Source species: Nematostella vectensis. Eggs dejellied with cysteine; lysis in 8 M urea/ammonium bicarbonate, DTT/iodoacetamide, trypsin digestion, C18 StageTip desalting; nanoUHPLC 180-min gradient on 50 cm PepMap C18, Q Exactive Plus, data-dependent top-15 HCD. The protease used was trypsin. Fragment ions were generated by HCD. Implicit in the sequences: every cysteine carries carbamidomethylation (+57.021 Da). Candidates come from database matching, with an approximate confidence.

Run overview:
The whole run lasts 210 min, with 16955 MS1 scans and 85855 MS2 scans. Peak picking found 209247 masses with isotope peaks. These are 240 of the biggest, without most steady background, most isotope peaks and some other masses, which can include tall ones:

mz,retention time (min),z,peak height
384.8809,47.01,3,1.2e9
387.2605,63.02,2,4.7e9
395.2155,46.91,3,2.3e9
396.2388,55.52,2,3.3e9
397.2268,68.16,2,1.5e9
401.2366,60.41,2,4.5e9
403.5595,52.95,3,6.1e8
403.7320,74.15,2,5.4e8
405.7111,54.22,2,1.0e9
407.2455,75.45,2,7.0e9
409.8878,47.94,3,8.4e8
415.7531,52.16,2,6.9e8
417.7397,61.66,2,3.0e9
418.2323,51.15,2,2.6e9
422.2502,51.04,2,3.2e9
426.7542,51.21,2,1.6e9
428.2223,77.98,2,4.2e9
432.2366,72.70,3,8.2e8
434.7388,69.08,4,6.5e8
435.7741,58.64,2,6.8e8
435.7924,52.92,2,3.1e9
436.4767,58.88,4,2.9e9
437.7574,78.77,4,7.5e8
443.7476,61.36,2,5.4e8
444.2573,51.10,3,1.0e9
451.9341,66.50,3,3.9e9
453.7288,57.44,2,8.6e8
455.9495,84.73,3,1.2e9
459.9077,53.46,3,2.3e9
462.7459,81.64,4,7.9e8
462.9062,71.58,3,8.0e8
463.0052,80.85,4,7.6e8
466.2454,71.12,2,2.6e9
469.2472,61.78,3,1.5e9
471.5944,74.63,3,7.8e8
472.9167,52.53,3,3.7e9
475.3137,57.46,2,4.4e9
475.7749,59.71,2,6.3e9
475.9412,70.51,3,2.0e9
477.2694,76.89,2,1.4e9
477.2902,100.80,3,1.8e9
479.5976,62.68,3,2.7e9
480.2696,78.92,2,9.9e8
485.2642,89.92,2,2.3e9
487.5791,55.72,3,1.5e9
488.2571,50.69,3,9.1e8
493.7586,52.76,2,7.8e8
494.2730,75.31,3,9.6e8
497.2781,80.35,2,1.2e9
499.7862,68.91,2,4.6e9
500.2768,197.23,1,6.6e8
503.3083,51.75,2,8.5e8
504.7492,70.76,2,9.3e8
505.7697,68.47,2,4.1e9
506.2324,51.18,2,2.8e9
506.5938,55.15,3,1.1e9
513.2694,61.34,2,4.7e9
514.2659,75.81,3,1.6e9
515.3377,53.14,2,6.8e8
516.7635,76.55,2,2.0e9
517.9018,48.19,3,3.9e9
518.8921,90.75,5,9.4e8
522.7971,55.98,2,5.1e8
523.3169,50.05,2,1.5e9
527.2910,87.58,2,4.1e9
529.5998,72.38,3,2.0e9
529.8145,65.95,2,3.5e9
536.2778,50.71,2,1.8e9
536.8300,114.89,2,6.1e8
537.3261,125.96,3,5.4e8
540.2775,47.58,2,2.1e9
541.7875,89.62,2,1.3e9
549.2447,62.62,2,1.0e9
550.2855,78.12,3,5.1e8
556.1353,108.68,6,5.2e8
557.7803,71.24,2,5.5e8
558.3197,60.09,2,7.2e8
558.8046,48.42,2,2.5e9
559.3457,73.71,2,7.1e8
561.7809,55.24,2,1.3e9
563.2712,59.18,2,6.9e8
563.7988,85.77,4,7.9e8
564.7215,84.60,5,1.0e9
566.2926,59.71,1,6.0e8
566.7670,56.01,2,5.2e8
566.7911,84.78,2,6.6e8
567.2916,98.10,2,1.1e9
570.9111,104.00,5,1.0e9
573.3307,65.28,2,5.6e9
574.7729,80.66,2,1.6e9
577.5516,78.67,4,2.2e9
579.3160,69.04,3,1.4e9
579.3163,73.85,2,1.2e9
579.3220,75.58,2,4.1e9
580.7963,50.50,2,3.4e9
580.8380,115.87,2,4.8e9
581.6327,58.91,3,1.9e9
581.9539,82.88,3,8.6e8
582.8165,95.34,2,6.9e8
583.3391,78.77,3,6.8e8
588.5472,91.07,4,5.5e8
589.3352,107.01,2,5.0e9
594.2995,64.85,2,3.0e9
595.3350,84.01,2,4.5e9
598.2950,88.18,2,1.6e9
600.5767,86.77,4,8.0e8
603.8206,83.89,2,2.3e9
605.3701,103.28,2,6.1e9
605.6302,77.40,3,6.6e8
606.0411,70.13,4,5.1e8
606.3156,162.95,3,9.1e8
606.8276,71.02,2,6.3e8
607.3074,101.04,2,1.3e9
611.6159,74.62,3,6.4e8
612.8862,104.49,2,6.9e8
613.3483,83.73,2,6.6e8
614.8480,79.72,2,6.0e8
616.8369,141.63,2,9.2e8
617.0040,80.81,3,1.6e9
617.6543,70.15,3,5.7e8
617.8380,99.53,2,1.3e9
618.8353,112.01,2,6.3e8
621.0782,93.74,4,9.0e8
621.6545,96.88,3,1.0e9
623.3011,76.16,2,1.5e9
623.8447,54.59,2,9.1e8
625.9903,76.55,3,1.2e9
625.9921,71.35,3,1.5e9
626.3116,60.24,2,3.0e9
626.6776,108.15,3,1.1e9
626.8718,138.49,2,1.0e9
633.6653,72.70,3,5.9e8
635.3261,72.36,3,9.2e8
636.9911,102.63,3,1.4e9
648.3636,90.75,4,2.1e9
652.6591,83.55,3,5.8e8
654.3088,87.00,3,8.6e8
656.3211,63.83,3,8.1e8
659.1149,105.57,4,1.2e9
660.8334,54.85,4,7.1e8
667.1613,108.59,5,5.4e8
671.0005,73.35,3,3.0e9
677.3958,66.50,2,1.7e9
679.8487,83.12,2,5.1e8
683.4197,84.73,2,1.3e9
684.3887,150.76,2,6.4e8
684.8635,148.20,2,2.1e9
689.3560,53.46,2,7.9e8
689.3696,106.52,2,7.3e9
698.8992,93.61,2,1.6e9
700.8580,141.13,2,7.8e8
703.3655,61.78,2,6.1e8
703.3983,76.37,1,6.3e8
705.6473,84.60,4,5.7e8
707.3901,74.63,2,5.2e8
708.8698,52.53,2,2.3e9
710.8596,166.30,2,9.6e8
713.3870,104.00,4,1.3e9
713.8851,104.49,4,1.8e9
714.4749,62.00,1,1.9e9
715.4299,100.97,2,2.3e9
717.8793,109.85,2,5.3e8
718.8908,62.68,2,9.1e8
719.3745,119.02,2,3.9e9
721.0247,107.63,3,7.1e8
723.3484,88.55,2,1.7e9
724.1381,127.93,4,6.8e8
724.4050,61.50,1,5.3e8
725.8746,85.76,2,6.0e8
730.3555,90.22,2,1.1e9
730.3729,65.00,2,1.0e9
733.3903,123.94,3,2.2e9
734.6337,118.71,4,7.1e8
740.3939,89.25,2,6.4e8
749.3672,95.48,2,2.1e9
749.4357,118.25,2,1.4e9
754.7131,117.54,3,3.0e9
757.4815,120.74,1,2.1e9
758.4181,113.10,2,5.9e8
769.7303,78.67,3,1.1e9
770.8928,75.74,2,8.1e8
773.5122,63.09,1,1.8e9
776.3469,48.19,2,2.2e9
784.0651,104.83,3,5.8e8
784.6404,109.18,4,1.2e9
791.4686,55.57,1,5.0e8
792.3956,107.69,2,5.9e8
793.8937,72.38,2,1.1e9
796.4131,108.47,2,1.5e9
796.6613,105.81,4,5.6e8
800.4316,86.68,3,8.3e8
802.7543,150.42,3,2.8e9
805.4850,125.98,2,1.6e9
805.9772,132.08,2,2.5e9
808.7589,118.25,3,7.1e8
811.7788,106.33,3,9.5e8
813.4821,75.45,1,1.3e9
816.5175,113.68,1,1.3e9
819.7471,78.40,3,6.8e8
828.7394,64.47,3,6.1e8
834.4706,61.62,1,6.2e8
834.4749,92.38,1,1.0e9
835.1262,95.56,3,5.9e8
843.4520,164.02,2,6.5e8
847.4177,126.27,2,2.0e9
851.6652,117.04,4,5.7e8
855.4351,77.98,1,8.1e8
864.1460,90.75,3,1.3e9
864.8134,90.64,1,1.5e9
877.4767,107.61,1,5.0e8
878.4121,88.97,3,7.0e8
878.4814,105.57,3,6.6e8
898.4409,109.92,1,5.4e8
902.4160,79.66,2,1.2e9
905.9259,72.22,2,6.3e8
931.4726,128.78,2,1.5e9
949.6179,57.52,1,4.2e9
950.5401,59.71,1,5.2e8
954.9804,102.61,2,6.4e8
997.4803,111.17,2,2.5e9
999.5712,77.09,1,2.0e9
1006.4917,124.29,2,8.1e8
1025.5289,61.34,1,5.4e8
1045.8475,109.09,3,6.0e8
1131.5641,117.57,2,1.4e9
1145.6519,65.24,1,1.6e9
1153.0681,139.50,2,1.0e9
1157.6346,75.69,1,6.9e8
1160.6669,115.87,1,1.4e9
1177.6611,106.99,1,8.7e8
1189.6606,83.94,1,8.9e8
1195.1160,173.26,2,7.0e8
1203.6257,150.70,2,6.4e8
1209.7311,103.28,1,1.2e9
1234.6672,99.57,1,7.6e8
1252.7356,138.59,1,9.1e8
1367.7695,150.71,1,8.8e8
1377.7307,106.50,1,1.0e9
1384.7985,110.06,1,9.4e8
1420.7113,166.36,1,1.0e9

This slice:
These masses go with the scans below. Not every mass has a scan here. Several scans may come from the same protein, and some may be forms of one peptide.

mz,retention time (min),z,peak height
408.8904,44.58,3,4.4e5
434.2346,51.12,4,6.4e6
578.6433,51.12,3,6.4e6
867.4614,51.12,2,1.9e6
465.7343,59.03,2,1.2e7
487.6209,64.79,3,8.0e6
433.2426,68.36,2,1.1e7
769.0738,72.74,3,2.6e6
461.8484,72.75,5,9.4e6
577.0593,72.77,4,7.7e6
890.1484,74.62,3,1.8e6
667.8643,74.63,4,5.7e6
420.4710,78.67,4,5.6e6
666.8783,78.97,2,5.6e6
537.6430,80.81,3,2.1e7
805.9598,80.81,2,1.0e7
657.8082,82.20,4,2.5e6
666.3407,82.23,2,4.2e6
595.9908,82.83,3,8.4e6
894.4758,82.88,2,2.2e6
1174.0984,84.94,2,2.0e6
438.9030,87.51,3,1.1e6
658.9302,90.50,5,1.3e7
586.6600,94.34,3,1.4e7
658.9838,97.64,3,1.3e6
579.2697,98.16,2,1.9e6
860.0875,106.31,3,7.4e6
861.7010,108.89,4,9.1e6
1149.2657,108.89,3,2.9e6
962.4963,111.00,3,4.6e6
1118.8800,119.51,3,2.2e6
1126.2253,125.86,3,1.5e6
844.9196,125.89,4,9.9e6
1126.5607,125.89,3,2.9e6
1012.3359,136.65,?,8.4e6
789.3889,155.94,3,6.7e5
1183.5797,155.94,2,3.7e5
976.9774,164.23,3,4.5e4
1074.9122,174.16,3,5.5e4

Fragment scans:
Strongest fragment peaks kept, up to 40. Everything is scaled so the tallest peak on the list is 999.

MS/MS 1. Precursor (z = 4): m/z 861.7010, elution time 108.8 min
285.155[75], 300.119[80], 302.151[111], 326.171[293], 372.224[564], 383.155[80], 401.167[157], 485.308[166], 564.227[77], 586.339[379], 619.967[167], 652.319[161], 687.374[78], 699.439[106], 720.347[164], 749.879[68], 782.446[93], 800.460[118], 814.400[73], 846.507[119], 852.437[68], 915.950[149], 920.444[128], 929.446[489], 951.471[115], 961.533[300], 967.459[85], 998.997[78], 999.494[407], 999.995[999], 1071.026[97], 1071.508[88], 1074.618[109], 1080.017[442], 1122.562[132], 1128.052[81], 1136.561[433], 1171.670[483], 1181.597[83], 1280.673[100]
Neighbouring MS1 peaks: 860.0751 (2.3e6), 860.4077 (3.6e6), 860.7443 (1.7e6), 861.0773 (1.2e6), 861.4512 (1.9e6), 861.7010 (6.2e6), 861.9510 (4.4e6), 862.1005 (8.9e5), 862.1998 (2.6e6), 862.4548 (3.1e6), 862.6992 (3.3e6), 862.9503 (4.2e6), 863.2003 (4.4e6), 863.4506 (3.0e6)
Interpreted peaks: y(3) +PQK at 372.224, y(4) +L at 485.308, y(6) +TL at 699.439, y(7) +F at 846.507, y(8) +D at 961.533, y(9) +L at 1074.618, y(10) +P at 1171.670, y(10)++ at 586.339, b(13)++ at 749.879, b(14)++ +E at 814.400, b(16)++ +TE at 929.446, b(16)+++ at 619.967, b(17)+++ +P at 652.319, b(19)++ +FG at 1080.017, b(19)+++ at 720.347, b(20)++ +L at 1136.561, b(16)-H2O++ at 920.444, b(19)-NH3++ at 1071.508, b(20)-NH3++ at 1128.052, int PFG at 302.151, int PLD at 326.171, int PLDFTL at 687.374
Peptide: YPIHTGLQHSNIHETEPFGLPLDFTLLPQK picked at isotope +1, probability 90%

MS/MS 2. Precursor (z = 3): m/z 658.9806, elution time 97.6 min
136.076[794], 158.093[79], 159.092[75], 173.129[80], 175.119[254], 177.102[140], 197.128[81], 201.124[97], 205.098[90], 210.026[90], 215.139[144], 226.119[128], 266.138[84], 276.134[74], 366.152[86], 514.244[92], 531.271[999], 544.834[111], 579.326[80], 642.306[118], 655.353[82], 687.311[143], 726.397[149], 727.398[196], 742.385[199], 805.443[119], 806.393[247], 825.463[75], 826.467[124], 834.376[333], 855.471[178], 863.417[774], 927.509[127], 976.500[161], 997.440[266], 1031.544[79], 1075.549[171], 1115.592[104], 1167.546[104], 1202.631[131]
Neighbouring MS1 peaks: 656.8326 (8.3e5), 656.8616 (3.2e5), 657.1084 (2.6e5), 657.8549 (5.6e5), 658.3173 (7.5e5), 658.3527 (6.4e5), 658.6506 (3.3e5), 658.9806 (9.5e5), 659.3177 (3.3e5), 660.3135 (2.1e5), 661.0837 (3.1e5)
Interpreted peaks: no assignments
Peptide: no confident match

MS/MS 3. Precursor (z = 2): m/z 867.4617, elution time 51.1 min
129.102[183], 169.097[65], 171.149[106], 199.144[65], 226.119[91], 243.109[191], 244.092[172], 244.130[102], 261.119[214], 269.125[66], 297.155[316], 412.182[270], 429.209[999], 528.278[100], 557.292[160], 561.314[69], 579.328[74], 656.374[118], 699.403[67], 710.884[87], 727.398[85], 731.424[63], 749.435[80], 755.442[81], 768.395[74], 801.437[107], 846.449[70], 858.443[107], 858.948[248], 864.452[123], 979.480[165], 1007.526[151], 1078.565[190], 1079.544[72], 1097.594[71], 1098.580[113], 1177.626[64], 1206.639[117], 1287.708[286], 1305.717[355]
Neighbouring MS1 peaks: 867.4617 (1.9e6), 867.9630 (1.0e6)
Interpreted peaks: y(2) +QN at 261.119, y(4) +PA at 429.209, y(5) +V at 528.278, y(6) +K at 656.374, y(7) +V at 755.442, y(9) +HD at 1007.526, y(11) +GI at 1177.626, y(13)++ +KD at 710.884, y(14)++ +D at 768.395, b(2) +VV at 199.144, b(5) +DKD at 557.292, b(7) +GI at 727.398, b(8) +H at 864.452, b(9) +D at 979.480, b(11) +VK at 1206.639, b(12) +V at 1305.717, b(15)++ +PAQ at 801.437, y(2)-H2O at 243.109, y(2)-NH3 at 244.092, y(4)-NH3 at 412.182, b(8)-H2O at 846.449, b(12)-H2O at 1287.708, a(2) at 171.149, a(7) at 699.403, precursor-NH3++ at 858.948, int PA at 169.097, int DK at 244.130, int PAQ at 297.155
Peptide: VVDKDGIHDVKVPAQN, probability 99%

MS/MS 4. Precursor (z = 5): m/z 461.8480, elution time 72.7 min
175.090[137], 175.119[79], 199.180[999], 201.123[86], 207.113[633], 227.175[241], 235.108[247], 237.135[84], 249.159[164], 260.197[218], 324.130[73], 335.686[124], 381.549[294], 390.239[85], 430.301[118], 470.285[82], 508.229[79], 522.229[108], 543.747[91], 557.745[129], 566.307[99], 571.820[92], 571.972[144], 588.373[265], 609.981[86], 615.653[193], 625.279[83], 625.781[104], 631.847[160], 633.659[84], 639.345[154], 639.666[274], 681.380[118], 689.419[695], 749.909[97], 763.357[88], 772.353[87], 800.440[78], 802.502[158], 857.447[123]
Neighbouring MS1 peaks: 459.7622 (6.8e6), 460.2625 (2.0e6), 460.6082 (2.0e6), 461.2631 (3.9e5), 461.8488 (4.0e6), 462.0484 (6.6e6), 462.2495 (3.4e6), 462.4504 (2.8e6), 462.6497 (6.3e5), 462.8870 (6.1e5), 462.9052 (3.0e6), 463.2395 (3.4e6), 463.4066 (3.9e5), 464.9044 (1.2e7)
Interpreted peaks: y(2) +LK at 260.197, y(4) +GL at 430.301, y(6) +GT at 588.373, y(7) +T at 689.419, y(8) +I at 802.502, y(9)++ +H at 470.285, y(12)++ +HAD at 631.847, y(13)++ +V at 681.380, y(14)++ +H at 749.909, y(15)++ +T at 800.440, y(16)++ +N at 857.447, y(16)+++ at 571.972, y(17)+++ +M at 615.653, b(2) +LI at 227.175, b(3) +Y at 390.239, a(2) at 199.180, int YA-CO at 207.113, int YA at 235.108, int HV at 237.135, int HAD at 324.130
Peptide: LIYAMNTHVHADHITGTGLLK, probability 99%

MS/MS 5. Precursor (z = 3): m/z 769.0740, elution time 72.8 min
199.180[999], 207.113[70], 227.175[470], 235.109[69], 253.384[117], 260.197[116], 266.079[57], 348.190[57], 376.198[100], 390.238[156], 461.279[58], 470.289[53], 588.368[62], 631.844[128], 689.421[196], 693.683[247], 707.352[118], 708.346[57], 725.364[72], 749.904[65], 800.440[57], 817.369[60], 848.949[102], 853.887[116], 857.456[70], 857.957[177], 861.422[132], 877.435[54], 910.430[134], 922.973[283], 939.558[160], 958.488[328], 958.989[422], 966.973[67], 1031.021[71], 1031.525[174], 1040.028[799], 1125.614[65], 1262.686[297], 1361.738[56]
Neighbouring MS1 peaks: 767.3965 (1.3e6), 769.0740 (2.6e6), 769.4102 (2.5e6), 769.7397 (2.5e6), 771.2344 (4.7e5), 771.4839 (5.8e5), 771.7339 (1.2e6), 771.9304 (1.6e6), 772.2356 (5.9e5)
Same neutral mass as scan 4, at another charge and at about the same time. Recurring here: that scan's y(2), y(6), y(7), y(9)++, y(12)++, y(14)++, y(15)++ and y(16)++.
Interpreted peaks: y(2) +LK at 260.197, y(6) at 588.368, y(7) +T at 689.421, y(9) +HI at 939.558, y(9)++ at 470.289, y(11) +AD at 1125.614, y(12) +H at 1262.686, y(12)++ at 631.844, y(13) +V at 1361.738, y(14)++ +H at 749.904, y(15)++ +T at 800.440, y(16)++ +N at 857.456, y(17)++ +M at 922.973, y(18)++ +A at 958.488, y(19)++ +Y at 1040.028, y(19)+++ at 693.683, b(2) +LI at 227.175, b(3) +Y at 390.238, b(4) +A at 461.279, b(18)++ at 966.973, y(16)-NH3++ at 848.949, y(19)-H2O++ at 1031.021, y(19)-NH3++ at 1031.525, a(2) at 199.180, int YA-CO at 207.113, int YA at 235.109, int IYA at 348.190, y(18)++ 13C at 958.989
Peptide: LIYAMNTHVHADHITGTGLLK, probability 99%

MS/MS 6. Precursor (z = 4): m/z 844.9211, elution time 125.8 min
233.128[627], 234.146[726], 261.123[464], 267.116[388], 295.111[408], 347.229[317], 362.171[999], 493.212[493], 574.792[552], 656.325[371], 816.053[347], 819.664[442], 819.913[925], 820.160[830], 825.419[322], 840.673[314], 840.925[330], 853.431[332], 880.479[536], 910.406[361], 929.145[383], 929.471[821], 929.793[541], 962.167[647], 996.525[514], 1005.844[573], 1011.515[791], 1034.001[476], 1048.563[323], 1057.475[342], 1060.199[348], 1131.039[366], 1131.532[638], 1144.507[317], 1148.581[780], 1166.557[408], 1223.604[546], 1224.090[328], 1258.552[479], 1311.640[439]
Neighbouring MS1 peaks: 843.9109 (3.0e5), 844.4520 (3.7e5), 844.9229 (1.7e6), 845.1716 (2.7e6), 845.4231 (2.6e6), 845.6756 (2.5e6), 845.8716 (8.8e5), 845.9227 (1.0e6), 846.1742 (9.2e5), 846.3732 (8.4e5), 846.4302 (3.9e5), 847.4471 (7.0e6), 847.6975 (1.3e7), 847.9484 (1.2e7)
Interpreted peaks: y(2) +SK at 234.146, y(3) +L at 347.229, y(8) at 880.479, y(9) +M at 1011.515, y(10) +H at 1148.581, y(10)++ at 574.792, y(11) +Y at 1311.640, y(11)++ at 656.325, y(15)++ at 825.419, y(19)++ at 1034.001, y(21)++ +GH at 1131.039, y(22)++ +A at 1166.557, y(24)+++ +LL at 853.431, y(26)+++ +NL at 929.145, y(27)+++ +V at 962.167, y(28)+++ +M at 1005.844, y(29)+++ +Y at 1060.199, y(30)++++ +P at 819.664, b(3) +TPY at 362.171, b(4) +M at 493.212, precursor-NH3++++ at 840.673, int PY-CO at 233.128, int PY at 261.123, int YM-CO at 267.116, int YM at 295.111, y(30)++++ 13C at 819.913, y(30)++++ 13C2 at 820.160, precursor-NH3++++ 13C at 840.925, y(26)+++ 13C at 929.471, y(21)++ 13C at 1131.532
Peptide: TPYMVNLLLAGHSSNEGPALYHMDYLAALSK, probability 99%

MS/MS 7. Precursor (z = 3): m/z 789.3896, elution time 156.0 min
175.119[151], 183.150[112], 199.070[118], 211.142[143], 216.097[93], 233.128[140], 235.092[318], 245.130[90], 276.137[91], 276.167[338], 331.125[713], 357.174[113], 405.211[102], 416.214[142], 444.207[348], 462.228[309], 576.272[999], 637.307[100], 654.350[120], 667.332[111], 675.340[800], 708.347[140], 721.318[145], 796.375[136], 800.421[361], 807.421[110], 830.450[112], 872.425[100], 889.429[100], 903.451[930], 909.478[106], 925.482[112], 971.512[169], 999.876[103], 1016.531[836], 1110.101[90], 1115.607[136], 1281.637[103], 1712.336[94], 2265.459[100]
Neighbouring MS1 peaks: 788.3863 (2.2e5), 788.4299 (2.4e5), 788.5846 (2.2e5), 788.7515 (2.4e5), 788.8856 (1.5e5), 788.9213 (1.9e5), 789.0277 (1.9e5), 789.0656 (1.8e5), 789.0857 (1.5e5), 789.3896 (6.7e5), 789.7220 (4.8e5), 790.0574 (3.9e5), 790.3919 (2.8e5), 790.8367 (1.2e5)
Interpreted peaks: y(1) +R at 175.119, y(2) +T at 276.167, y(3) +E at 405.211, y(4) +G at 462.228, y(5) +N at 576.272, y(6) +V at 675.340, y(8) +DL at 903.451, y(9) +I at 1016.531, y(10) +V at 1115.607, b(2) +TN at 216.097, b(3) +D at 331.125, b(4) +L at 444.207, b(6) +PI at 654.350, b(8) +SM at 872.425, b(2)-NH3 at 199.070, a(4) at 416.214, int LP-CO at 183.150, int LP at 211.142, int PISMYE at 721.318
Peptide: TNDLPISMYESVIDLVNGETR, probability 99%

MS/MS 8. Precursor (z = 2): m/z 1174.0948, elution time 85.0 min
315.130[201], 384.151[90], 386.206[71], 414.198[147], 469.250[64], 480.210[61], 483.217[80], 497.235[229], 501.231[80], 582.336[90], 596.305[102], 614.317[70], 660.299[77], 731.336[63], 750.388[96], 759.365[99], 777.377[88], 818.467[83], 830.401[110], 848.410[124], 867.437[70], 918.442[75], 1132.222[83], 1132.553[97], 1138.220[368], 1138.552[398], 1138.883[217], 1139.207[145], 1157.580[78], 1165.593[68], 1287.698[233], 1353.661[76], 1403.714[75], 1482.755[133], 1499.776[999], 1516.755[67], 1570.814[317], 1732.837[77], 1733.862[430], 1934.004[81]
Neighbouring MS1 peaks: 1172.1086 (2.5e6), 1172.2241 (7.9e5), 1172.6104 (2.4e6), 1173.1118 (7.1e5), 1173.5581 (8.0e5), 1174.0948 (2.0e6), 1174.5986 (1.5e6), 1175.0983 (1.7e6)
Interpreted peaks: y(4) at 469.250, y(5) +I at 582.336, y(7) +HV at 818.467, y(11) at 1287.698, y(13) +PD at 1499.776, y(13)++ at 750.388, y(14) +A at 1570.814, y(15) +Y at 1733.862, y(15)++ at 867.437, y(17) +SI at 1934.004, b(4) at 315.130, b(5) +V at 414.198, b(6) +S at 501.231, b(7) +I at 614.317, b(8) +Y at 777.377, b(9) +A at 848.410, y(10)-NH3 at 1157.580, y(13)-NH3 at 1482.755, b(6)-H2O at 483.217, b(7)-H2O at 596.305, b(8)-H2O at 759.365, b(9)-H2O at 830.401, a(5) at 386.206, precursor-NH3++ at 1165.593
Peptide: AGADVSIYAPDIPQMHVINHAK, probability 90%

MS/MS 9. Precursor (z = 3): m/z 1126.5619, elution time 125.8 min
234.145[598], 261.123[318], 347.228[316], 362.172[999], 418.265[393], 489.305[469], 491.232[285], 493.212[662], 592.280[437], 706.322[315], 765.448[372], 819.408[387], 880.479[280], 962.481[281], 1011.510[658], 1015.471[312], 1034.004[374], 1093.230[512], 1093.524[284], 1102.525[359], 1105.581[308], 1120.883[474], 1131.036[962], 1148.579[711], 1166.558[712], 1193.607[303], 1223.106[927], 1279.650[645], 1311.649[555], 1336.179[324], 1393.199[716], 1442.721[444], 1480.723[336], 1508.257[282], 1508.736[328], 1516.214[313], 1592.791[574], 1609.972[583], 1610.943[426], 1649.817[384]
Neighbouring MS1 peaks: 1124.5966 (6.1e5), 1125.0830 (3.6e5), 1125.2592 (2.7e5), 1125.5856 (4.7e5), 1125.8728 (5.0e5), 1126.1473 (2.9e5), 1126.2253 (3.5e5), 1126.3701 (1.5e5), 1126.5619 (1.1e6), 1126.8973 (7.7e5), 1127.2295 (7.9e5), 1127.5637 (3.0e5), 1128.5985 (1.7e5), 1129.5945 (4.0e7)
Interpreted peaks: y(2) +SK at 234.145, y(3) +L at 347.228, y(4) +A at 418.265, y(5) +A at 489.305, y(7) +YL at 765.448, y(8) +D at 880.479, y(9) +M at 1011.510, y(10) +H at 1148.579, y(11) +Y at 1311.649, y(14) +PAL at 1592.791, y(15) +G at 1649.817, y(19)++ at 1034.004, y(20)++ +H at 1102.525, y(21)++ +G at 1131.036, y(22)++ +A at 1166.558, y(23)++ +L at 1223.106, y(24)++ +L at 1279.650, y(25)++ +L at 1336.179, y(26)++ +N at 1393.199, y(27)++ +V at 1442.721, y(28)++ +M at 1508.257, b(3) +TPY at 362.172, b(4) +M at 493.212, b(5) +V at 592.280, b(6) +N at 706.322, b(7) +L at 819.408, y(20)-H2O++ at 1093.524, int PY at 261.123, int PYMV at 491.232
Peptide: TPYMVNLLLAGHSSNEGPALYHMDYLAALSK picked at isotope +1, probability 99%

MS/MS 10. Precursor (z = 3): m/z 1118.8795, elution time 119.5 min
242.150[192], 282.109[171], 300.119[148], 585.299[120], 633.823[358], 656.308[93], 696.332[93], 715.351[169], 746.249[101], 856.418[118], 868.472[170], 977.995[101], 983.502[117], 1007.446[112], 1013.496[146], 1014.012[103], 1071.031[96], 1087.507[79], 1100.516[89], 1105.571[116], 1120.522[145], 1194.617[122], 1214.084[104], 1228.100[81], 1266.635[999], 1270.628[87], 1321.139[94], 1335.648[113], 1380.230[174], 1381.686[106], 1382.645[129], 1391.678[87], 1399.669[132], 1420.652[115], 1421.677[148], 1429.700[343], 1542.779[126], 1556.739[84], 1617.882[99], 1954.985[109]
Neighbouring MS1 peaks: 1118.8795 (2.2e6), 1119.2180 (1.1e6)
Interpreted peaks: y(7) at 868.472, y(8) +D at 983.502, y(10) +PW at 1266.635, y(10)++ at 633.823, y(11) +Y at 1429.700, y(11)++ at 715.351, y(12) +L at 1542.779, y(16) at 1954.985, y(16)++ at 977.995, y(18)++ +DA at 1071.031, y(21)++ +NSL at 1228.100, y(22)++ +W at 1321.139, y(27)++ at 1556.739, b(2) +IQ at 242.150, b(6) at 585.299, b(9) +QWN at 1013.496, b(10) +S at 1100.516, b(13) +LDA at 1399.669, b(7)-NH3 at 696.332, b(13)-NH3 at 1382.645, int PDS-H2O at 282.109, int PDS at 300.119, int PWDEK at 656.308
Peptide: IQTGNAQWNSLDAPDSLLYPWDEKSTYIK picked at isotope +1, probability 85%

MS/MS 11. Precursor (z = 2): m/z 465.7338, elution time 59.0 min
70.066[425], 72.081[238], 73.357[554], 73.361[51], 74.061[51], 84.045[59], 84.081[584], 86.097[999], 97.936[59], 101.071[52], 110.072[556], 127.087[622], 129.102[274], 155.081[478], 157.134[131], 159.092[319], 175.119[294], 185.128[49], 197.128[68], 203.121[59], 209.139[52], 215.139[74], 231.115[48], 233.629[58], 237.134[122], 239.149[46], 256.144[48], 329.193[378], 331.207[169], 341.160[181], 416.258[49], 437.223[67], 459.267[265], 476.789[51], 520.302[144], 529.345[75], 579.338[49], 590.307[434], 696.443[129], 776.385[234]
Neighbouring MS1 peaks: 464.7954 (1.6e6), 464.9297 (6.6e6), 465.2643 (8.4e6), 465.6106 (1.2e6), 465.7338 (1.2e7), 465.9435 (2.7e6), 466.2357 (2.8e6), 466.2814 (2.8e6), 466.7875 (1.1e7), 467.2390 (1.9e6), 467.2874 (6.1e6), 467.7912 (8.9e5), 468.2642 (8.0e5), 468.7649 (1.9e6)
Interpreted peaks: y(1) +R at 175.119, y(3) +GV at 331.207, y(4) +Q at 459.267, y(5) +M at 590.307, y(6) +W at 776.385, y(7)++ +P at 437.223, b(2) +GP at 155.081, b(3) +W at 341.160, a(2) at 127.087, imm P at 70.066, imm V at 72.081, imm Q-NH3 at 84.045, imm Q at 101.071, imm W at 159.092
Peptide: GPWMQGVR, probability 99%

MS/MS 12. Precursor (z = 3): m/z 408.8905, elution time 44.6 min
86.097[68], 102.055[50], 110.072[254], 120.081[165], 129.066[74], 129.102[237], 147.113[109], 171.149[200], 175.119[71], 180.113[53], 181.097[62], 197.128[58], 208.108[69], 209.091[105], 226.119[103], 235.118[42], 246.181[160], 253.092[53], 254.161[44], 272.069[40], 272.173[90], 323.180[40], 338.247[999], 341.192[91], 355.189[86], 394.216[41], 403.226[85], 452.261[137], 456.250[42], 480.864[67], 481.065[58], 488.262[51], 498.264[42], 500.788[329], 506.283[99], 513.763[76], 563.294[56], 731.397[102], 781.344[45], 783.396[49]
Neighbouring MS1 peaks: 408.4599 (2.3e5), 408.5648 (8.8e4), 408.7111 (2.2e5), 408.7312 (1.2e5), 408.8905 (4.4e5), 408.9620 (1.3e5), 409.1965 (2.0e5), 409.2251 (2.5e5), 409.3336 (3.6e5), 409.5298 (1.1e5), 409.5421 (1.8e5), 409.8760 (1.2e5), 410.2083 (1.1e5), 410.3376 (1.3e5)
Against scan 3, the neutral mass is about 509.26 Da lighter. Moved by the same mass, divided by the ion's charge: scan 3's y(6) to 147.113 (y(1) here), y(7) to 246.181 (y(2) here), y(9) to 498.264 (y(4) here), y(13)++ to 456.250 (y(8)++ here), y(14)++ to 513.763 (y(9)++ here).
Interpreted peaks: y(1) +K at 147.113, y(2) +V at 246.181, y(4) +HD at 498.264, y(7) +DGI at 783.396, y(8)++ +K at 456.250, y(9)++ +D at 513.763, y(10)++ +V at 563.294, y(1)-H2O at 129.102, a(2) at 171.149, imm L/I at 86.097, imm H at 110.072
Peptide: VVDKDGIHDVK, probability 99%

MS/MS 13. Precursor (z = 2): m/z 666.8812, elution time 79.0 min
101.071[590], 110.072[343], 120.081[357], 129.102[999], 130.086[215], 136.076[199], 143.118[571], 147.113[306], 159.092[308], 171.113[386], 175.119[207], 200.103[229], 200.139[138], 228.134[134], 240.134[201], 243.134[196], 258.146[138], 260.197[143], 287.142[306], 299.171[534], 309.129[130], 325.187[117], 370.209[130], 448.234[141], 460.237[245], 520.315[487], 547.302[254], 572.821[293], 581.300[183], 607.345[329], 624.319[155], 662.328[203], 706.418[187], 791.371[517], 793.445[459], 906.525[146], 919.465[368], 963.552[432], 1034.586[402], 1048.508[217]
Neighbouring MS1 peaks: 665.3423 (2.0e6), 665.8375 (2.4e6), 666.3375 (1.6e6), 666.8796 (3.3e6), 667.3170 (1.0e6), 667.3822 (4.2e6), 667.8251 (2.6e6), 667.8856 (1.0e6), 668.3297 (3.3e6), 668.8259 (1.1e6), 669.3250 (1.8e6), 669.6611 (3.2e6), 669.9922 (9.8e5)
Interpreted peaks: y(1) +K at 147.113, y(2) +I at 260.197, y(4) +PY at 520.315, y(5) +S at 607.345, y(6) +V at 706.418, y(7) +S at 793.445, y(8) +L at 906.525, y(9) +G at 963.552, y(10) +A at 1034.586, b(2) +AV at 171.113, b(3) +Q at 299.171, b(4) +A at 370.209, y(1)-H2O at 129.102, y(1)-NH3 at 130.086, y(11)-H2O++ at 572.821, a(2) at 143.118, int QA at 200.103, int VQ-CO at 200.139, int VQ at 228.134, int GLS-H2O at 240.134, int GLS at 258.146, imm Q at 101.071, imm Y at 136.076
Peptide: AVQAGLSVSPYIK, probability 99%

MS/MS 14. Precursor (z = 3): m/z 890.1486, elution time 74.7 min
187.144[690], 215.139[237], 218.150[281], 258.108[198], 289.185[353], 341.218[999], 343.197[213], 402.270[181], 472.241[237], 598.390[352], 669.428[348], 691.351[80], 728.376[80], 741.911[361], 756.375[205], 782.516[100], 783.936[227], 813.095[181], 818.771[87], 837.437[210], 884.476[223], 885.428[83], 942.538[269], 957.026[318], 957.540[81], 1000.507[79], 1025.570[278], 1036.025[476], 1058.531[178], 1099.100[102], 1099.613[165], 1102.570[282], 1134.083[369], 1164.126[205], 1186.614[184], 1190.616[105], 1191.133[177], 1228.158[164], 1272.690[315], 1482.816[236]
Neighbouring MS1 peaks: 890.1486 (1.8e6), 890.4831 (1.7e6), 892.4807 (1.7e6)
Interpreted peaks: y(2) +AK at 218.150, y(3) +A at 289.185, y(4) +I at 402.270, y(6) +PV at 598.390, y(7) +A at 669.428, y(8) +I at 782.516, y(9) +C at 942.538, y(10) +C at 1102.570, y(12) +GL at 1272.690, y(14) +PI at 1482.816, y(14)++ at 741.911, y(18)++ at 957.026, y(19)++ +H at 1025.570, y(20)++ +F at 1099.100, y(22)+++ +QE at 818.771, b(2) +TI at 215.139, b(3) +Q at 343.197, b(4) +E at 472.241, b(6) +FH at 756.375, b(9) +SSK at 1058.531, b(10) +K at 1186.614, b(14)++ at 783.936, b(17)++ +CCI at 1000.507, b(18)++ +A at 1036.025, b(20)++ +PV at 1134.083, b(21)++ +I at 1190.616, a(2) at 187.144, a(6) at 728.376, precursor-NH3+++ at 884.476, int QE at 258.108
Peptide: TIQEFHSSKKPIGLCCIAPVIAAK, probability 99%

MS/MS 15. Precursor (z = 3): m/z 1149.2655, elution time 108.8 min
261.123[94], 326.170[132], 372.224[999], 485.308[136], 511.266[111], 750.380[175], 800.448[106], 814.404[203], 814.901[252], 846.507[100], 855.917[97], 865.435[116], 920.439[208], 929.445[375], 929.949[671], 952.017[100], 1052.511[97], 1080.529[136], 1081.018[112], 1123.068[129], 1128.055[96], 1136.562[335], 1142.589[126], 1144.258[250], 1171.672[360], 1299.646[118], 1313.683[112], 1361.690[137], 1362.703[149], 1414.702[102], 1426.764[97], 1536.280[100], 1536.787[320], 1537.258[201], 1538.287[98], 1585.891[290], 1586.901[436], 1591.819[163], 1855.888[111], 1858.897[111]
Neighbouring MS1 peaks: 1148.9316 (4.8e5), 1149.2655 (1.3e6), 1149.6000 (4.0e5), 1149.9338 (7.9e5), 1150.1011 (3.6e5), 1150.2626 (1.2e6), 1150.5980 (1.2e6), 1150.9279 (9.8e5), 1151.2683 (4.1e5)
Interpreted peaks: y(3) +PQK at 372.224, y(4) +L at 485.308, y(7) +FTL at 846.507, y(10) +PLD at 1171.672, y(14) at 1585.891, y(28)++ at 1591.819, b(2) +YP at 261.123, b(4) +IH at 511.266, b(12) at 1361.690, b(14)++ +HE at 814.404, b(16)++ +TE at 929.445, b(20)++ at 1136.562, b(27)++ at 1536.280, b(6)-H2O++ at 326.170, b(15)-H2O++ at 855.917, b(16)-H2O++ at 920.439, b(20)-NH3++ at 1128.055, b(25)-NH3++ at 1414.702, precursor-NH3+++ at 1142.589, b(14)++ 13C at 814.901, b(16)++ 13C at 929.949, b(12) 13C at 1362.703, b(27)++ 13C at 1536.787, y(14) 13C at 1586.901
Peptide: YPIHTGLQHSNIHETEPFGLPLDFTLLPQK picked at isotope +3, probability 90%

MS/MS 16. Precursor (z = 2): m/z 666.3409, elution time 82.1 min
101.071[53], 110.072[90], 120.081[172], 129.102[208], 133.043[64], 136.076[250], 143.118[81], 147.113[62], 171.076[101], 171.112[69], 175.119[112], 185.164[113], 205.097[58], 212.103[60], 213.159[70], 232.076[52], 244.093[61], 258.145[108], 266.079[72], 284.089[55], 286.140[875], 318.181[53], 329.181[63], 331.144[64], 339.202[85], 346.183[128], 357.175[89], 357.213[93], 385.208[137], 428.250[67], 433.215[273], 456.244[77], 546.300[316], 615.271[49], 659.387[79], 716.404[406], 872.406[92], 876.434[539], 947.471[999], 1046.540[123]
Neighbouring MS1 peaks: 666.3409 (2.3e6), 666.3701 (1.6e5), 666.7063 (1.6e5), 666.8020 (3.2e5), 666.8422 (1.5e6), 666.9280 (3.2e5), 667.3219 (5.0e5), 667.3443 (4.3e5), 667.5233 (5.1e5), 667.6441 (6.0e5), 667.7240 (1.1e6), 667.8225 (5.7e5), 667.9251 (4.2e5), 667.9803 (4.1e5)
Interpreted peaks: y(1) +R at 175.119, y(3) +GN at 346.183, y(4) +S at 433.215, y(5) +L at 546.300, y(6) +I at 659.387, y(7) +G at 716.404, y(8) +C at 876.434, y(9) +A at 947.471, y(10) +V at 1046.540, b(3) +GDL at 286.140, b(4) +V at 385.208, b(5) +A at 456.244, a(3) at 258.145, a(4) at 357.213, a(5) at 428.250, int VA-CO at 143.118, int VA at 171.112, int LV-CO at 185.164, int LV at 213.159, int AC at 232.076, int VAC at 331.144, imm C(cam) at 133.043
Peptide: GDLVACGILSGNR, probability 99%

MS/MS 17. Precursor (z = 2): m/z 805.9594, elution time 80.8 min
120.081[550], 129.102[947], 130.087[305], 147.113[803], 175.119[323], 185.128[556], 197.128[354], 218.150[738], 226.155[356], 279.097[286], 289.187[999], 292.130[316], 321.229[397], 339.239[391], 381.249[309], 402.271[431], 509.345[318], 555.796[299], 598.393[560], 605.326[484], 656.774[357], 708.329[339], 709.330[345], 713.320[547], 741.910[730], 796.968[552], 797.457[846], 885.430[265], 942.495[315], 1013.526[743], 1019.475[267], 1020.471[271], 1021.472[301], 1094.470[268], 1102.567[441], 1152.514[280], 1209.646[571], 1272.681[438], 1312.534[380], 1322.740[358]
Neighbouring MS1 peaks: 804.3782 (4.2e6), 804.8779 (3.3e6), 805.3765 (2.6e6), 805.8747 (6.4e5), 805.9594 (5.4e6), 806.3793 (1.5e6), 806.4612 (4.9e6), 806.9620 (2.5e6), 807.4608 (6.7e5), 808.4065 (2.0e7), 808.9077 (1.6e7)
Compared with scan 14, this peptide measures about 1057.52 Da lighter. The peaks in common include that scan's y(2), y(3), y(4), y(6), y(10), y(12) and y(14)++. Shifted by that mass, divided by the ion's charge: scan 14's b(20)++ to 605.326 (b(11)++ here).
Interpreted peaks: y(1) +K at 147.113, y(2) +A at 218.150, y(3) +A at 289.187, y(4) +I at 402.271, y(6) +PV at 598.393, y(10) at 1102.567, y(12) +GL at 1272.681, y(14)++ +PI at 741.910, b(2) +KP at 226.155, b(3) +I at 339.239, b(5) +GL at 509.345, b(8) +CCI at 942.495, b(9) +A at 1013.526, b(10)++ +P at 555.796, b(11) +V at 1209.646, b(11)++ at 605.326, b(12) +I at 1322.740, y(1)-H2O at 129.102, y(1)-NH3 at 130.087, b(3)-H2O at 321.229, int IA at 185.128, int PV at 197.128, int PIGL at 381.249
Peptide: KPIGLCCIAPVIAAK, probability 99%

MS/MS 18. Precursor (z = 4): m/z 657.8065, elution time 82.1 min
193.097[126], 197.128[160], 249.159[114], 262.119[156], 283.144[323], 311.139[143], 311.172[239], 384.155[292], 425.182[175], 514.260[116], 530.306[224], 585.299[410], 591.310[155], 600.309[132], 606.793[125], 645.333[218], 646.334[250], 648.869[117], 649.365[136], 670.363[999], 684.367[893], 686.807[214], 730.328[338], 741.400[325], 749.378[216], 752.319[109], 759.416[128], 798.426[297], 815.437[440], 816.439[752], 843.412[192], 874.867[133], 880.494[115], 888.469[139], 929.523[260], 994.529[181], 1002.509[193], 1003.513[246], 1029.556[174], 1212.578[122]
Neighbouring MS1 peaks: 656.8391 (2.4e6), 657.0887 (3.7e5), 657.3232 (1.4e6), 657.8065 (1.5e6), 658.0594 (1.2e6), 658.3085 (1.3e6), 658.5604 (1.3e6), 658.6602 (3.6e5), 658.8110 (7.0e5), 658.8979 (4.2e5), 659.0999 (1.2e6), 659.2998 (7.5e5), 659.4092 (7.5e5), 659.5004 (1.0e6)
Interpreted peaks: y(6) at 730.328, y(7) +L at 843.412, y(11) at 1212.578, y(11)++ at 606.793, y(12)++ +C at 686.807, y(15)++ +NMM at 874.867, b(4) at 514.260, b(5) +A at 585.299, b(6) +V at 684.367, b(8) +PV at 880.494, b(9) +N at 994.529, int PVN at 311.172
Peptide: RIDEAVPVNMMCGPSQLGTMHER, probability 90%

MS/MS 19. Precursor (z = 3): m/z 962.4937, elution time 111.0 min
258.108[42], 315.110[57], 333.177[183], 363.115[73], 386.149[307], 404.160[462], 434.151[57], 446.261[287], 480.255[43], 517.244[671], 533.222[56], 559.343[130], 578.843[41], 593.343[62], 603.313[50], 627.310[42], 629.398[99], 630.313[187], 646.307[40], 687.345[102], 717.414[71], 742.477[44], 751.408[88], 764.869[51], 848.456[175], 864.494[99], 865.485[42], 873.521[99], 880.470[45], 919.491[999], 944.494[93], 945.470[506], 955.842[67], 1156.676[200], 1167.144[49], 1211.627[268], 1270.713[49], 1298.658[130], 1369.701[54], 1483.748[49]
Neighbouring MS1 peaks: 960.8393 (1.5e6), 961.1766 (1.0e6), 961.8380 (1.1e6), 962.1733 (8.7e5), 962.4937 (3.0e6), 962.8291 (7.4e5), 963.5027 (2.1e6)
Interpreted peaks: y(7) at 629.398, y(8) +L at 742.477, y(9) +M at 873.521, y(12) +PSV at 1156.676, y(12)++ at 578.843, y(13) +N at 1270.713, b(5) at 480.255, b(6) +I at 593.343, b(8) +SA at 751.408, b(9) +I at 864.494, b(15)++ at 764.869
Peptide: HGSVVISAITSCTNTSNPSVMLGAGLLAK, probability 90%

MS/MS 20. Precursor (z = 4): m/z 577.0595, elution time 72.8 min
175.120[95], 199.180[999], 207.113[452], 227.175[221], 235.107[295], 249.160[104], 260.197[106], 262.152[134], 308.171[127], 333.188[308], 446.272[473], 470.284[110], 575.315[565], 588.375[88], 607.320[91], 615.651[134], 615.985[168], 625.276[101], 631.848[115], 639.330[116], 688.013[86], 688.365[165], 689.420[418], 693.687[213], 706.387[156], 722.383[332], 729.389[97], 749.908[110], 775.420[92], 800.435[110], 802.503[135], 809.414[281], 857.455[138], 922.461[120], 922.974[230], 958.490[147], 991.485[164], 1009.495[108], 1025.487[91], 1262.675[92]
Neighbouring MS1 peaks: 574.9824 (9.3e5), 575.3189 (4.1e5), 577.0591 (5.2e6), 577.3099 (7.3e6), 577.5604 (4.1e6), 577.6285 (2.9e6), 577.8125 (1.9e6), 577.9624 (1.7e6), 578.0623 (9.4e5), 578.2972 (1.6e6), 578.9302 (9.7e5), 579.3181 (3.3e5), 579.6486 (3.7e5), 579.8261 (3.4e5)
The same neutral mass as scan 4, at another charge and at about the same time. Recurring here: scan 4's y(7), y(8), y(9)++, y(12)++, y(14)++, y(15)++, y(16)++ and y(17)+++.
Interpreted peaks: y(2) +LK at 260.197, y(6) at 588.375, y(7) +T at 689.420, y(8) +I at 802.503, y(9)++ +H at 470.284, y(12) +HAD at 1262.675, y(12)++ at 631.848, y(14)++ +HV at 749.908, y(15)++ +T at 800.435, y(16)++ +N at 857.455, y(17)++ +M at 922.974, y(17)+++ at 615.651, y(18)++ +A at 958.490, y(18)+++ at 639.330, y(19)+++ +Y at 693.687, b(2) +LI at 227.175, a(2) at 199.180, int YA-CO at 207.113, int YA at 235.107, y(17)+++ 13C at 615.985
Peptide: LIYAMNTHVHADHITGTGLLK, probability 99%
Likely interfering peptide: GIHPTTVSESFELASR, charge 3, m/z 577.63; its peaks: y(1) at 175.120, y(2) at 262.152, b(3) at 308.171, y(3) at 333.188, y(4) at 446.272, y(5) at 575.315, b(6) at 607.320, b(7) at 706.387, y(6) at 722.383, y(7) at 809.414, b(9) at 922.461, b(10) at 1009.495, y(9) at 1025.487

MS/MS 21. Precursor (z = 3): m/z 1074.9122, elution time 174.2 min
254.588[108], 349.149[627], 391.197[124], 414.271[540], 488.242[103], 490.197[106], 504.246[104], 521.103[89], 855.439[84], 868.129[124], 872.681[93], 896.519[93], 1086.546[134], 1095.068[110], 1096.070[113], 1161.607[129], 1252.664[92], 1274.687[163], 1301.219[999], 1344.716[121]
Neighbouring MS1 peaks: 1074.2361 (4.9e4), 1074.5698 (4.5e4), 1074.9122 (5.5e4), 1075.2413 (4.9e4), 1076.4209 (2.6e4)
Interpreted peaks: y(4) at 414.271, y(10) at 1161.607, y(11) +L at 1274.687, y(23)++ at 1252.664, y(24)++ +P at 1301.219, y(25)++ +S at 1344.716, b(3) +ANY at 349.149, int NYL at 391.197
Peptide: ANYLASPPLCIAYAIAGTVLIDFEKDPLGK picked at isotope +2, probability 60%

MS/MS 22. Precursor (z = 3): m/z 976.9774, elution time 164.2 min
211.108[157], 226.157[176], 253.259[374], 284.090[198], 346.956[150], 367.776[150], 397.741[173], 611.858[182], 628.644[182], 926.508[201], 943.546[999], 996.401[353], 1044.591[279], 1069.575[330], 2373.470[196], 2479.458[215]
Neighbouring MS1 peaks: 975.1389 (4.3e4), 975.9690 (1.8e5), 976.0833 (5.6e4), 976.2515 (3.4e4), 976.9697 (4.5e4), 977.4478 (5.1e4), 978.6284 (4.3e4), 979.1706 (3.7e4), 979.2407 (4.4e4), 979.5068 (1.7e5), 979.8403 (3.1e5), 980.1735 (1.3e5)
Interpreted peaks: no assignments
Peptide: none found

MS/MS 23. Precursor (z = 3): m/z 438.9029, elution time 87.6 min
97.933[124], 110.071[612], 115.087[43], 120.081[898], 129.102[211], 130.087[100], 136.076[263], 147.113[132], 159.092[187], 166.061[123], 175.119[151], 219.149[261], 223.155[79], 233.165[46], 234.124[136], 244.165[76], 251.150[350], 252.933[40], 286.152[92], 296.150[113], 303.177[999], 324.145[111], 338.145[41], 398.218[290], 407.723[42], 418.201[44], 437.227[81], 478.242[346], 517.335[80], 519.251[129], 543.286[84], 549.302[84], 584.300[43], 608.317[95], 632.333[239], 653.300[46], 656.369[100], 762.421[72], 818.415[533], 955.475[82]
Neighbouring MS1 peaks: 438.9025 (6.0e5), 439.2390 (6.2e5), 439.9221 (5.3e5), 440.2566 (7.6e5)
Interpreted peaks: y(1) +R at 175.119, y(2) +Q at 303.177, y(3) +D at 418.201, y(4) +T at 519.251, y(5) +L at 632.333, y(6) +W at 818.415, y(7) +H at 955.475, y(7)++ at 478.242, y(9)++ +FL at 608.317, y(2)-NH3 at 286.152, a(2) at 219.149, int LH-CO at 223.155, int LH at 251.150, int HW-CO at 296.150, int HW at 324.145, int FLH at 398.218, int LHW at 437.227, int FLHW at 584.300, imm H at 110.071, imm F at 120.081, imm W at 159.092
Peptide: VFLHWLTDQR, probability 99%

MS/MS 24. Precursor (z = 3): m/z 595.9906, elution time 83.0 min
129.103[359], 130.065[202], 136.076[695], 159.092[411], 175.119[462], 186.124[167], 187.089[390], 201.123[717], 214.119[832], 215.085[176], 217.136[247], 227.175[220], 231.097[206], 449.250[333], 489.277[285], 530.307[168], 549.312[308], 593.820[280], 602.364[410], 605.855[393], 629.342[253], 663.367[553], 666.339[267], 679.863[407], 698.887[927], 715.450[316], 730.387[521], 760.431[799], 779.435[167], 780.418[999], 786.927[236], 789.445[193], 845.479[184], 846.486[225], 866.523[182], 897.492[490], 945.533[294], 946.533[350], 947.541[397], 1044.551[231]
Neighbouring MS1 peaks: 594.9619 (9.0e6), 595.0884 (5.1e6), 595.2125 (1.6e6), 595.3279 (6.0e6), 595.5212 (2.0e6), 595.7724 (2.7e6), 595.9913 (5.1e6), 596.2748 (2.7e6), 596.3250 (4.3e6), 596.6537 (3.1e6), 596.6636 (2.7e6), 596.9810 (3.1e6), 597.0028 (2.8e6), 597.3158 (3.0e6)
Interpreted peaks: y(1) +R at 175.119, y(5) at 602.364, y(7) +GT at 760.431, y(8) +H at 897.492, y(8)++ at 449.250, y(9) +F at 1044.551, y(11)++ +AA at 593.820, y(12)++ +A at 629.342, y(13)++ +T at 679.863, y(14)++ +T at 730.387, y(15)++ +L at 786.927, b(3) +GGV at 214.119, a(3) at 186.124
Peptide: GGVLTTAAAFHGTSLINR, probability 99%

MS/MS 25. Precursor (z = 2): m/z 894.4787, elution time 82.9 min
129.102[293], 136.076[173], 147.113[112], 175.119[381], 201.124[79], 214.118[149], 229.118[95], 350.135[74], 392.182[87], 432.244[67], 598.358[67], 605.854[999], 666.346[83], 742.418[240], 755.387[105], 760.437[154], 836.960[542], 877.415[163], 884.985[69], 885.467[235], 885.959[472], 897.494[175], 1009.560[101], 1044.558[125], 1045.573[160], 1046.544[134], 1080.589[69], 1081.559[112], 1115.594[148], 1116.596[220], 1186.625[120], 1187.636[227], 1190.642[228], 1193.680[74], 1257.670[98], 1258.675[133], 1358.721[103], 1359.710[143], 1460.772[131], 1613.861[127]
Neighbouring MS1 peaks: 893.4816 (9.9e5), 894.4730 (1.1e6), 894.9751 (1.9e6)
Interpreted peaks: y(1) +R at 175.119, y(7) at 760.437, y(8) +H at 897.494, y(9) +F at 1044.558, y(10) +A at 1115.594, y(11) +A at 1186.625, y(12) +A at 1257.670, y(13) +T at 1358.721, b(3) +GGV at 214.118, b(9) at 742.418, y(10) 13C at 1116.596, y(11) 13C at 1187.636, y(12) 13C at 1258.675
Peptide: GGVLTTAAAFHGTSLINR picked at isotope +2, probability 90%

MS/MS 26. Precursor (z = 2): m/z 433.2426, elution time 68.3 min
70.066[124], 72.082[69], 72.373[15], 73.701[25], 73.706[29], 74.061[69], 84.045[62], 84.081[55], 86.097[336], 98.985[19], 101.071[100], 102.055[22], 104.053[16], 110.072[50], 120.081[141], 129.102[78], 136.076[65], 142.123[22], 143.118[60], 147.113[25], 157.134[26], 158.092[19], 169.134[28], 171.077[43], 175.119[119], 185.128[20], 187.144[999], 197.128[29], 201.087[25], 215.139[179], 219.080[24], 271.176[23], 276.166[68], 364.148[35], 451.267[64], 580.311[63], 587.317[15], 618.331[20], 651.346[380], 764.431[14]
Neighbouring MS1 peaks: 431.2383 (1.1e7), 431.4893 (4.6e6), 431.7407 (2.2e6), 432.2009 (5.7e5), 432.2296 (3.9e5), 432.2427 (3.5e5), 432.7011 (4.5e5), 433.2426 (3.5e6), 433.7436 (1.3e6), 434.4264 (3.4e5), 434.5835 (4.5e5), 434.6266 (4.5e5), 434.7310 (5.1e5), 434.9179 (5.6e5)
Interpreted peaks: y(1) +R at 175.119, y(3) +YL at 451.267, y(4) +E at 580.311, y(5) +A at 651.346, y(6) +L at 764.431, b(2) +TL at 215.139, y(1)-NH3 at 158.092, y(2)-NH3 at 271.176, b(2)-H2O at 197.128, a(1) at 74.061, a(2) at 187.144, int LA-CO at 157.134, int LA at 185.128, int AE at 201.087, int AEY at 364.148, imm E-H2O at 84.045, imm L/I at 86.097, imm E at 102.055, imm Y at 136.076
Peptide: TLAEYLR, probability 99%

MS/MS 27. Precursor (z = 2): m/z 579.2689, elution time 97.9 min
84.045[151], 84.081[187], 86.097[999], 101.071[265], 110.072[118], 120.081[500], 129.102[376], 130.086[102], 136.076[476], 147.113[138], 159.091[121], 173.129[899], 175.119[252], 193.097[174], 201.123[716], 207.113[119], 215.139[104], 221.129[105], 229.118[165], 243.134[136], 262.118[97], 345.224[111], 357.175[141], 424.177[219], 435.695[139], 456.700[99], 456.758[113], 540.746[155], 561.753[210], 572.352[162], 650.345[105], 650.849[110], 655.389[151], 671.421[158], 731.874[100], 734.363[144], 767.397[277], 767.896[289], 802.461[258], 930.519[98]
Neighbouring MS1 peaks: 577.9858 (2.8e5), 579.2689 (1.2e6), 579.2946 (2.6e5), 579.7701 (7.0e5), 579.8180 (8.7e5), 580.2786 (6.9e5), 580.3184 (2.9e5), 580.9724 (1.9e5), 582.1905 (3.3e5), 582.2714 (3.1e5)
Interpreted peaks: no assignments
Peptide: no confident match
Seems to contain ions of: DLQMVNIGLR, charge 2, m/z 579.82; its peaks: y(1) at 175.119, b(2) at 229.118, y(3) at 345.224, b(3) at 357.175, y(5) at 572.352, y(6) at 671.421, y(7) at 802.461, y(8) at 930.519

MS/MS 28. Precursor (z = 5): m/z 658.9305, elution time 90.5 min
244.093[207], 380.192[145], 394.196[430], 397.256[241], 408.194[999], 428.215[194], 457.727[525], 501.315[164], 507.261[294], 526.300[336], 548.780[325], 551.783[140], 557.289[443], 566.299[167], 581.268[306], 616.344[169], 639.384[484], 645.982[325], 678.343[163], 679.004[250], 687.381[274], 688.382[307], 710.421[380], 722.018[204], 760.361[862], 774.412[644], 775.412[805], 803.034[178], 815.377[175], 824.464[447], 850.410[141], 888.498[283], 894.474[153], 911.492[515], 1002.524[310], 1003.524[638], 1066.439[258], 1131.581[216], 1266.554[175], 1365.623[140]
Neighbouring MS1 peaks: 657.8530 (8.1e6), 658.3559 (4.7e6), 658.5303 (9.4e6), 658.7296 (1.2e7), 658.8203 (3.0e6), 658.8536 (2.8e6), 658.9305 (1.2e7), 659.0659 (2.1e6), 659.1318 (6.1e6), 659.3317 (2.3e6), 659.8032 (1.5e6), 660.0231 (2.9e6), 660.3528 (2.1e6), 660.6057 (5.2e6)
Interpreted peaks: no assignments
Peptide: no peptide assigned
Seems to contain ions of: ALQDLSADLAAAR, charge 2, m/z 657.85; its peaks: b(4) at 428.215, y(5) at 501.315, y(6) at 616.344, y(7) at 687.381, y(8) at 774.412, y(10) at 1002.524

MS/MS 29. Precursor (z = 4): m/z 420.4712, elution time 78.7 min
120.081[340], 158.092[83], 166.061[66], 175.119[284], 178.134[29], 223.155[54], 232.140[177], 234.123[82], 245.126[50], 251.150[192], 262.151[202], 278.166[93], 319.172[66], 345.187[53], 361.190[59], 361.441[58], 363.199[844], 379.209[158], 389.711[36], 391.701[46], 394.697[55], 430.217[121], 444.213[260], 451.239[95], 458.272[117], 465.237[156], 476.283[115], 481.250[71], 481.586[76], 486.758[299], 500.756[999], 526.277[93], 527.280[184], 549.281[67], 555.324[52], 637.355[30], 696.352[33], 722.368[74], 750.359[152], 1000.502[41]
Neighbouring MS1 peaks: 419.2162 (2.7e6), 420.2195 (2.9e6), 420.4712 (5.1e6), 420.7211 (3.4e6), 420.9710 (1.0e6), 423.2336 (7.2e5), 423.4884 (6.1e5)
Interpreted peaks: no assignments
Peptide: no reliable match

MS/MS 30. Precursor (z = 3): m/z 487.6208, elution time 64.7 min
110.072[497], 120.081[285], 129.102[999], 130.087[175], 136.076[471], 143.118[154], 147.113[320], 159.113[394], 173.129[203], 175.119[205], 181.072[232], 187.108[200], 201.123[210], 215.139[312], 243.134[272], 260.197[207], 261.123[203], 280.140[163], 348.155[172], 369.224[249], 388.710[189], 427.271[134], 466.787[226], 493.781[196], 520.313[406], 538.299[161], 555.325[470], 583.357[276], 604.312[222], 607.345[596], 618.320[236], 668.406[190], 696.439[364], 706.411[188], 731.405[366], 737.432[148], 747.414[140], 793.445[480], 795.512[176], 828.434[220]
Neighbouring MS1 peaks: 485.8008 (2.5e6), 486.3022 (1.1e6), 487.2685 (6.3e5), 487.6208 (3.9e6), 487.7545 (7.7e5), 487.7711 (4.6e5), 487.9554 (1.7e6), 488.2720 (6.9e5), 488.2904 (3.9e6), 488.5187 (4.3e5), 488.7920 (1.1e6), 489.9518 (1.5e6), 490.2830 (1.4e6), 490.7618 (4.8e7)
Relative to scan 13, this peptide measures about 128.09 Da heavier. The peaks in common include scan 13's y(1), y(2), y(4), y(5), y(6) and y(7). Moved by the same mass: that scan's b(3) to 427.271 (b(4) here).
Interpreted peaks: y(1) +K at 147.113, y(2) +I at 260.197, y(4) +PY at 520.313, y(5) +S at 607.345, y(6) +V at 706.411, y(7) +S at 793.445, b(4) at 427.271, b(6) +AG at 555.325, b(7) +L at 668.406, y(1)-H2O at 129.102, y(1)-NH3 at 130.087, y(7)-NH3++ at 388.710, b(6)-NH3 at 538.299, b(8)-H2O at 737.432, int SPY at 348.155, imm Y at 136.076
Peptide: KAVQAGLSVSPYIK, probability 99%

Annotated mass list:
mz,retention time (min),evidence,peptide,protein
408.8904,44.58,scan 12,VVDKDGIHDVK,Proteasome subunit beta (A7STW4)
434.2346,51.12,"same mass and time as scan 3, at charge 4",VVDKDGIHDVKVPAQN,Proteasome subunit beta (A7STW4)
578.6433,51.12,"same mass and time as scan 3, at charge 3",VVDKDGIHDVKVPAQN,Proteasome subunit beta (A7STW4)
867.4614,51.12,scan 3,VVDKDGIHDVKVPAQN,Proteasome subunit beta (A7STW4)
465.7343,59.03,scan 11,GPWMQGVR,Cytoplasmic aconitate hydratase (A7RU37)
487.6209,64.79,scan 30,KAVQAGLSVSPYIK,Cytoplasmic aconitate hydratase (A7RU37)
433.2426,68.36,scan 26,TLAEYLR,Proteasome subunit beta (A7STW4)
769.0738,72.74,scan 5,LIYAMNTHVHADHITGTGLLK,"Persulfide dioxygenase ETHE1, mitochondrial (A7S2J6)"
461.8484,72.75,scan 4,LIYAMNTHVHADHITGTGLLK,"Persulfide dioxygenase ETHE1, mitochondrial (A7S2J6)"
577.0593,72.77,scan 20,LIYAMNTHVHADHITGTGLLK,"Persulfide dioxygenase ETHE1, mitochondrial (A7S2J6)"
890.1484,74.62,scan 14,TIQEFHSSKKPIGLCCIAPVIAAK,DJ-1/PfpI domain-containing protein (A7T5R8)
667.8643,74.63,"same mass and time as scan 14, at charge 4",TIQEFHSSKKPIGLCCIAPVIAAK,DJ-1/PfpI domain-containing protein (A7T5R8)
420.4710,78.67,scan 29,not assigned,-
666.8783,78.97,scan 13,AVQAGLSVSPYIK,Cytoplasmic aconitate hydratase (A7RU37)
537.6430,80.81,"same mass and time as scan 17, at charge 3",KPIGLCCIAPVIAAK,DJ-1/PfpI domain-containing protein (A7T5R8)
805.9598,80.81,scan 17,KPIGLCCIAPVIAAK,DJ-1/PfpI domain-containing protein (A7T5R8)
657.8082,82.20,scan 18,RIDEAVPVNMMCGPSQLGTMHER,"Persulfide dioxygenase ETHE1, mitochondrial (A7S2J6)"
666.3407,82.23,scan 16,GDLVACGILSGNR,Cytoplasmic aconitate hydratase (A7RU37)
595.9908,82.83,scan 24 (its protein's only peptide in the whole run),GGVLTTAAAFHGTSLINR,Saccharopine dehydrogenase NADP binding domain-containing protein (A7RMC7) (rests on one peptide)
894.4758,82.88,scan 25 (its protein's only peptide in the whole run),GGVLTTAAAFHGTSLINR picked at isotope +2,Saccharopine dehydrogenase NADP binding domain-containing protein (A7RMC7) (rests on one peptide)
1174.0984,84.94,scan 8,AGADVSIYAPDIPQMHVINHAK,DJ-1/PfpI domain-containing protein (A7T5R8)
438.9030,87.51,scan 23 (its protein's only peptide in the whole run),VFLHWLTDQR,Small ribosomal subunit protein uS15m (A7RUY8) (rests on one peptide)
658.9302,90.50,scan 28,not assigned,-
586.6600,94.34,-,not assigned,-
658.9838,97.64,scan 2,not assigned,-
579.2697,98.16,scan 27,not assigned,-
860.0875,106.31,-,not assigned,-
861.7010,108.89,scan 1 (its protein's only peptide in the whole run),YPIHTGLQHSNIHETEPFGLPLDFTLLPQK picked at isotope +1,Sulfatase N-terminal domain-containing protein (A7SKV6) (rests on one peptide)
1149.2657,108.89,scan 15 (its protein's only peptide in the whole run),YPIHTGLQHSNIHETEPFGLPLDFTLLPQK picked at isotope +3,Sulfatase N-terminal domain-containing protein (A7SKV6) (rests on one peptide)
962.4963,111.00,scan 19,HGSVVISAITSCTNTSNPSVMLGAGLLAK,Cytoplasmic aconitate hydratase (A7RU37)
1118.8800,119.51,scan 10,IQTGNAQWNSLDAPDSLLYPWDEKSTYIK picked at isotope +1,Cytoplasmic aconitate hydratase (A7RU37)
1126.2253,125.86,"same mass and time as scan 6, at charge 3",TPYMVNLLLAGHSSNEGPALYHMDYLAALSK,Proteasome subunit beta (A7STW4)
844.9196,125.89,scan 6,TPYMVNLLLAGHSSNEGPALYHMDYLAALSK,Proteasome subunit beta (A7STW4)
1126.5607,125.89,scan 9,TPYMVNLLLAGHSSNEGPALYHMDYLAALSK picked at isotope +1,Proteasome subunit beta (A7STW4)
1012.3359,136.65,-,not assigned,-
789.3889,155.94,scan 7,TNDLPISMYESVIDLVNGETR,COP9 signalosome complex subunit 6 (A7SLN0)
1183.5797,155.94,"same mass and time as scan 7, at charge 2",TNDLPISMYESVIDLVNGETR,COP9 signalosome complex subunit 6 (A7SLN0)
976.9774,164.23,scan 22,not assigned,-
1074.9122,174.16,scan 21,ANYLASPPLCIAYAIAGTVLIDFEKDPLGK picked at isotope +2 (uncertain),"Cytoplasmic aconitate hydratase (A7RU37), if the peptide is right"

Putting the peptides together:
- Scans 3, 6, 9, 12 and 26: 4 peptides of Proteasome subunit beta (NEMVEDRAFT_v1g193516, A7STW4). These scans cover residues 87-93, 96-126 and 182-197 of its 197 residues.
- Scans 4, 5, 18 and 20: 2 peptides of Persulfide dioxygenase ETHE1, mitochondrial (NEMVEDRAFT_v1g184895, A7S2J6). These scans cover residues 54-74 and 217-239 of its 242 residues.
- Scans 8, 14 and 17: 3 peptides of DJ-1/PfpI domain-containing protein (NEMVEDRAFT_v1g176647, A7T5R8). These scans cover residues 64-85 and 155-178 of its 267 residues.
- Scans 10, 11, 13, 16, 19 and 30: 6 peptides of Cytoplasmic aconitate hydratase (NEMVEDRAFT_v1g93721, A7RU37). These scans cover residues 399-441, 497-509, 589-617 and 759-766 of its 862 residues. Scan 21 may belong here too.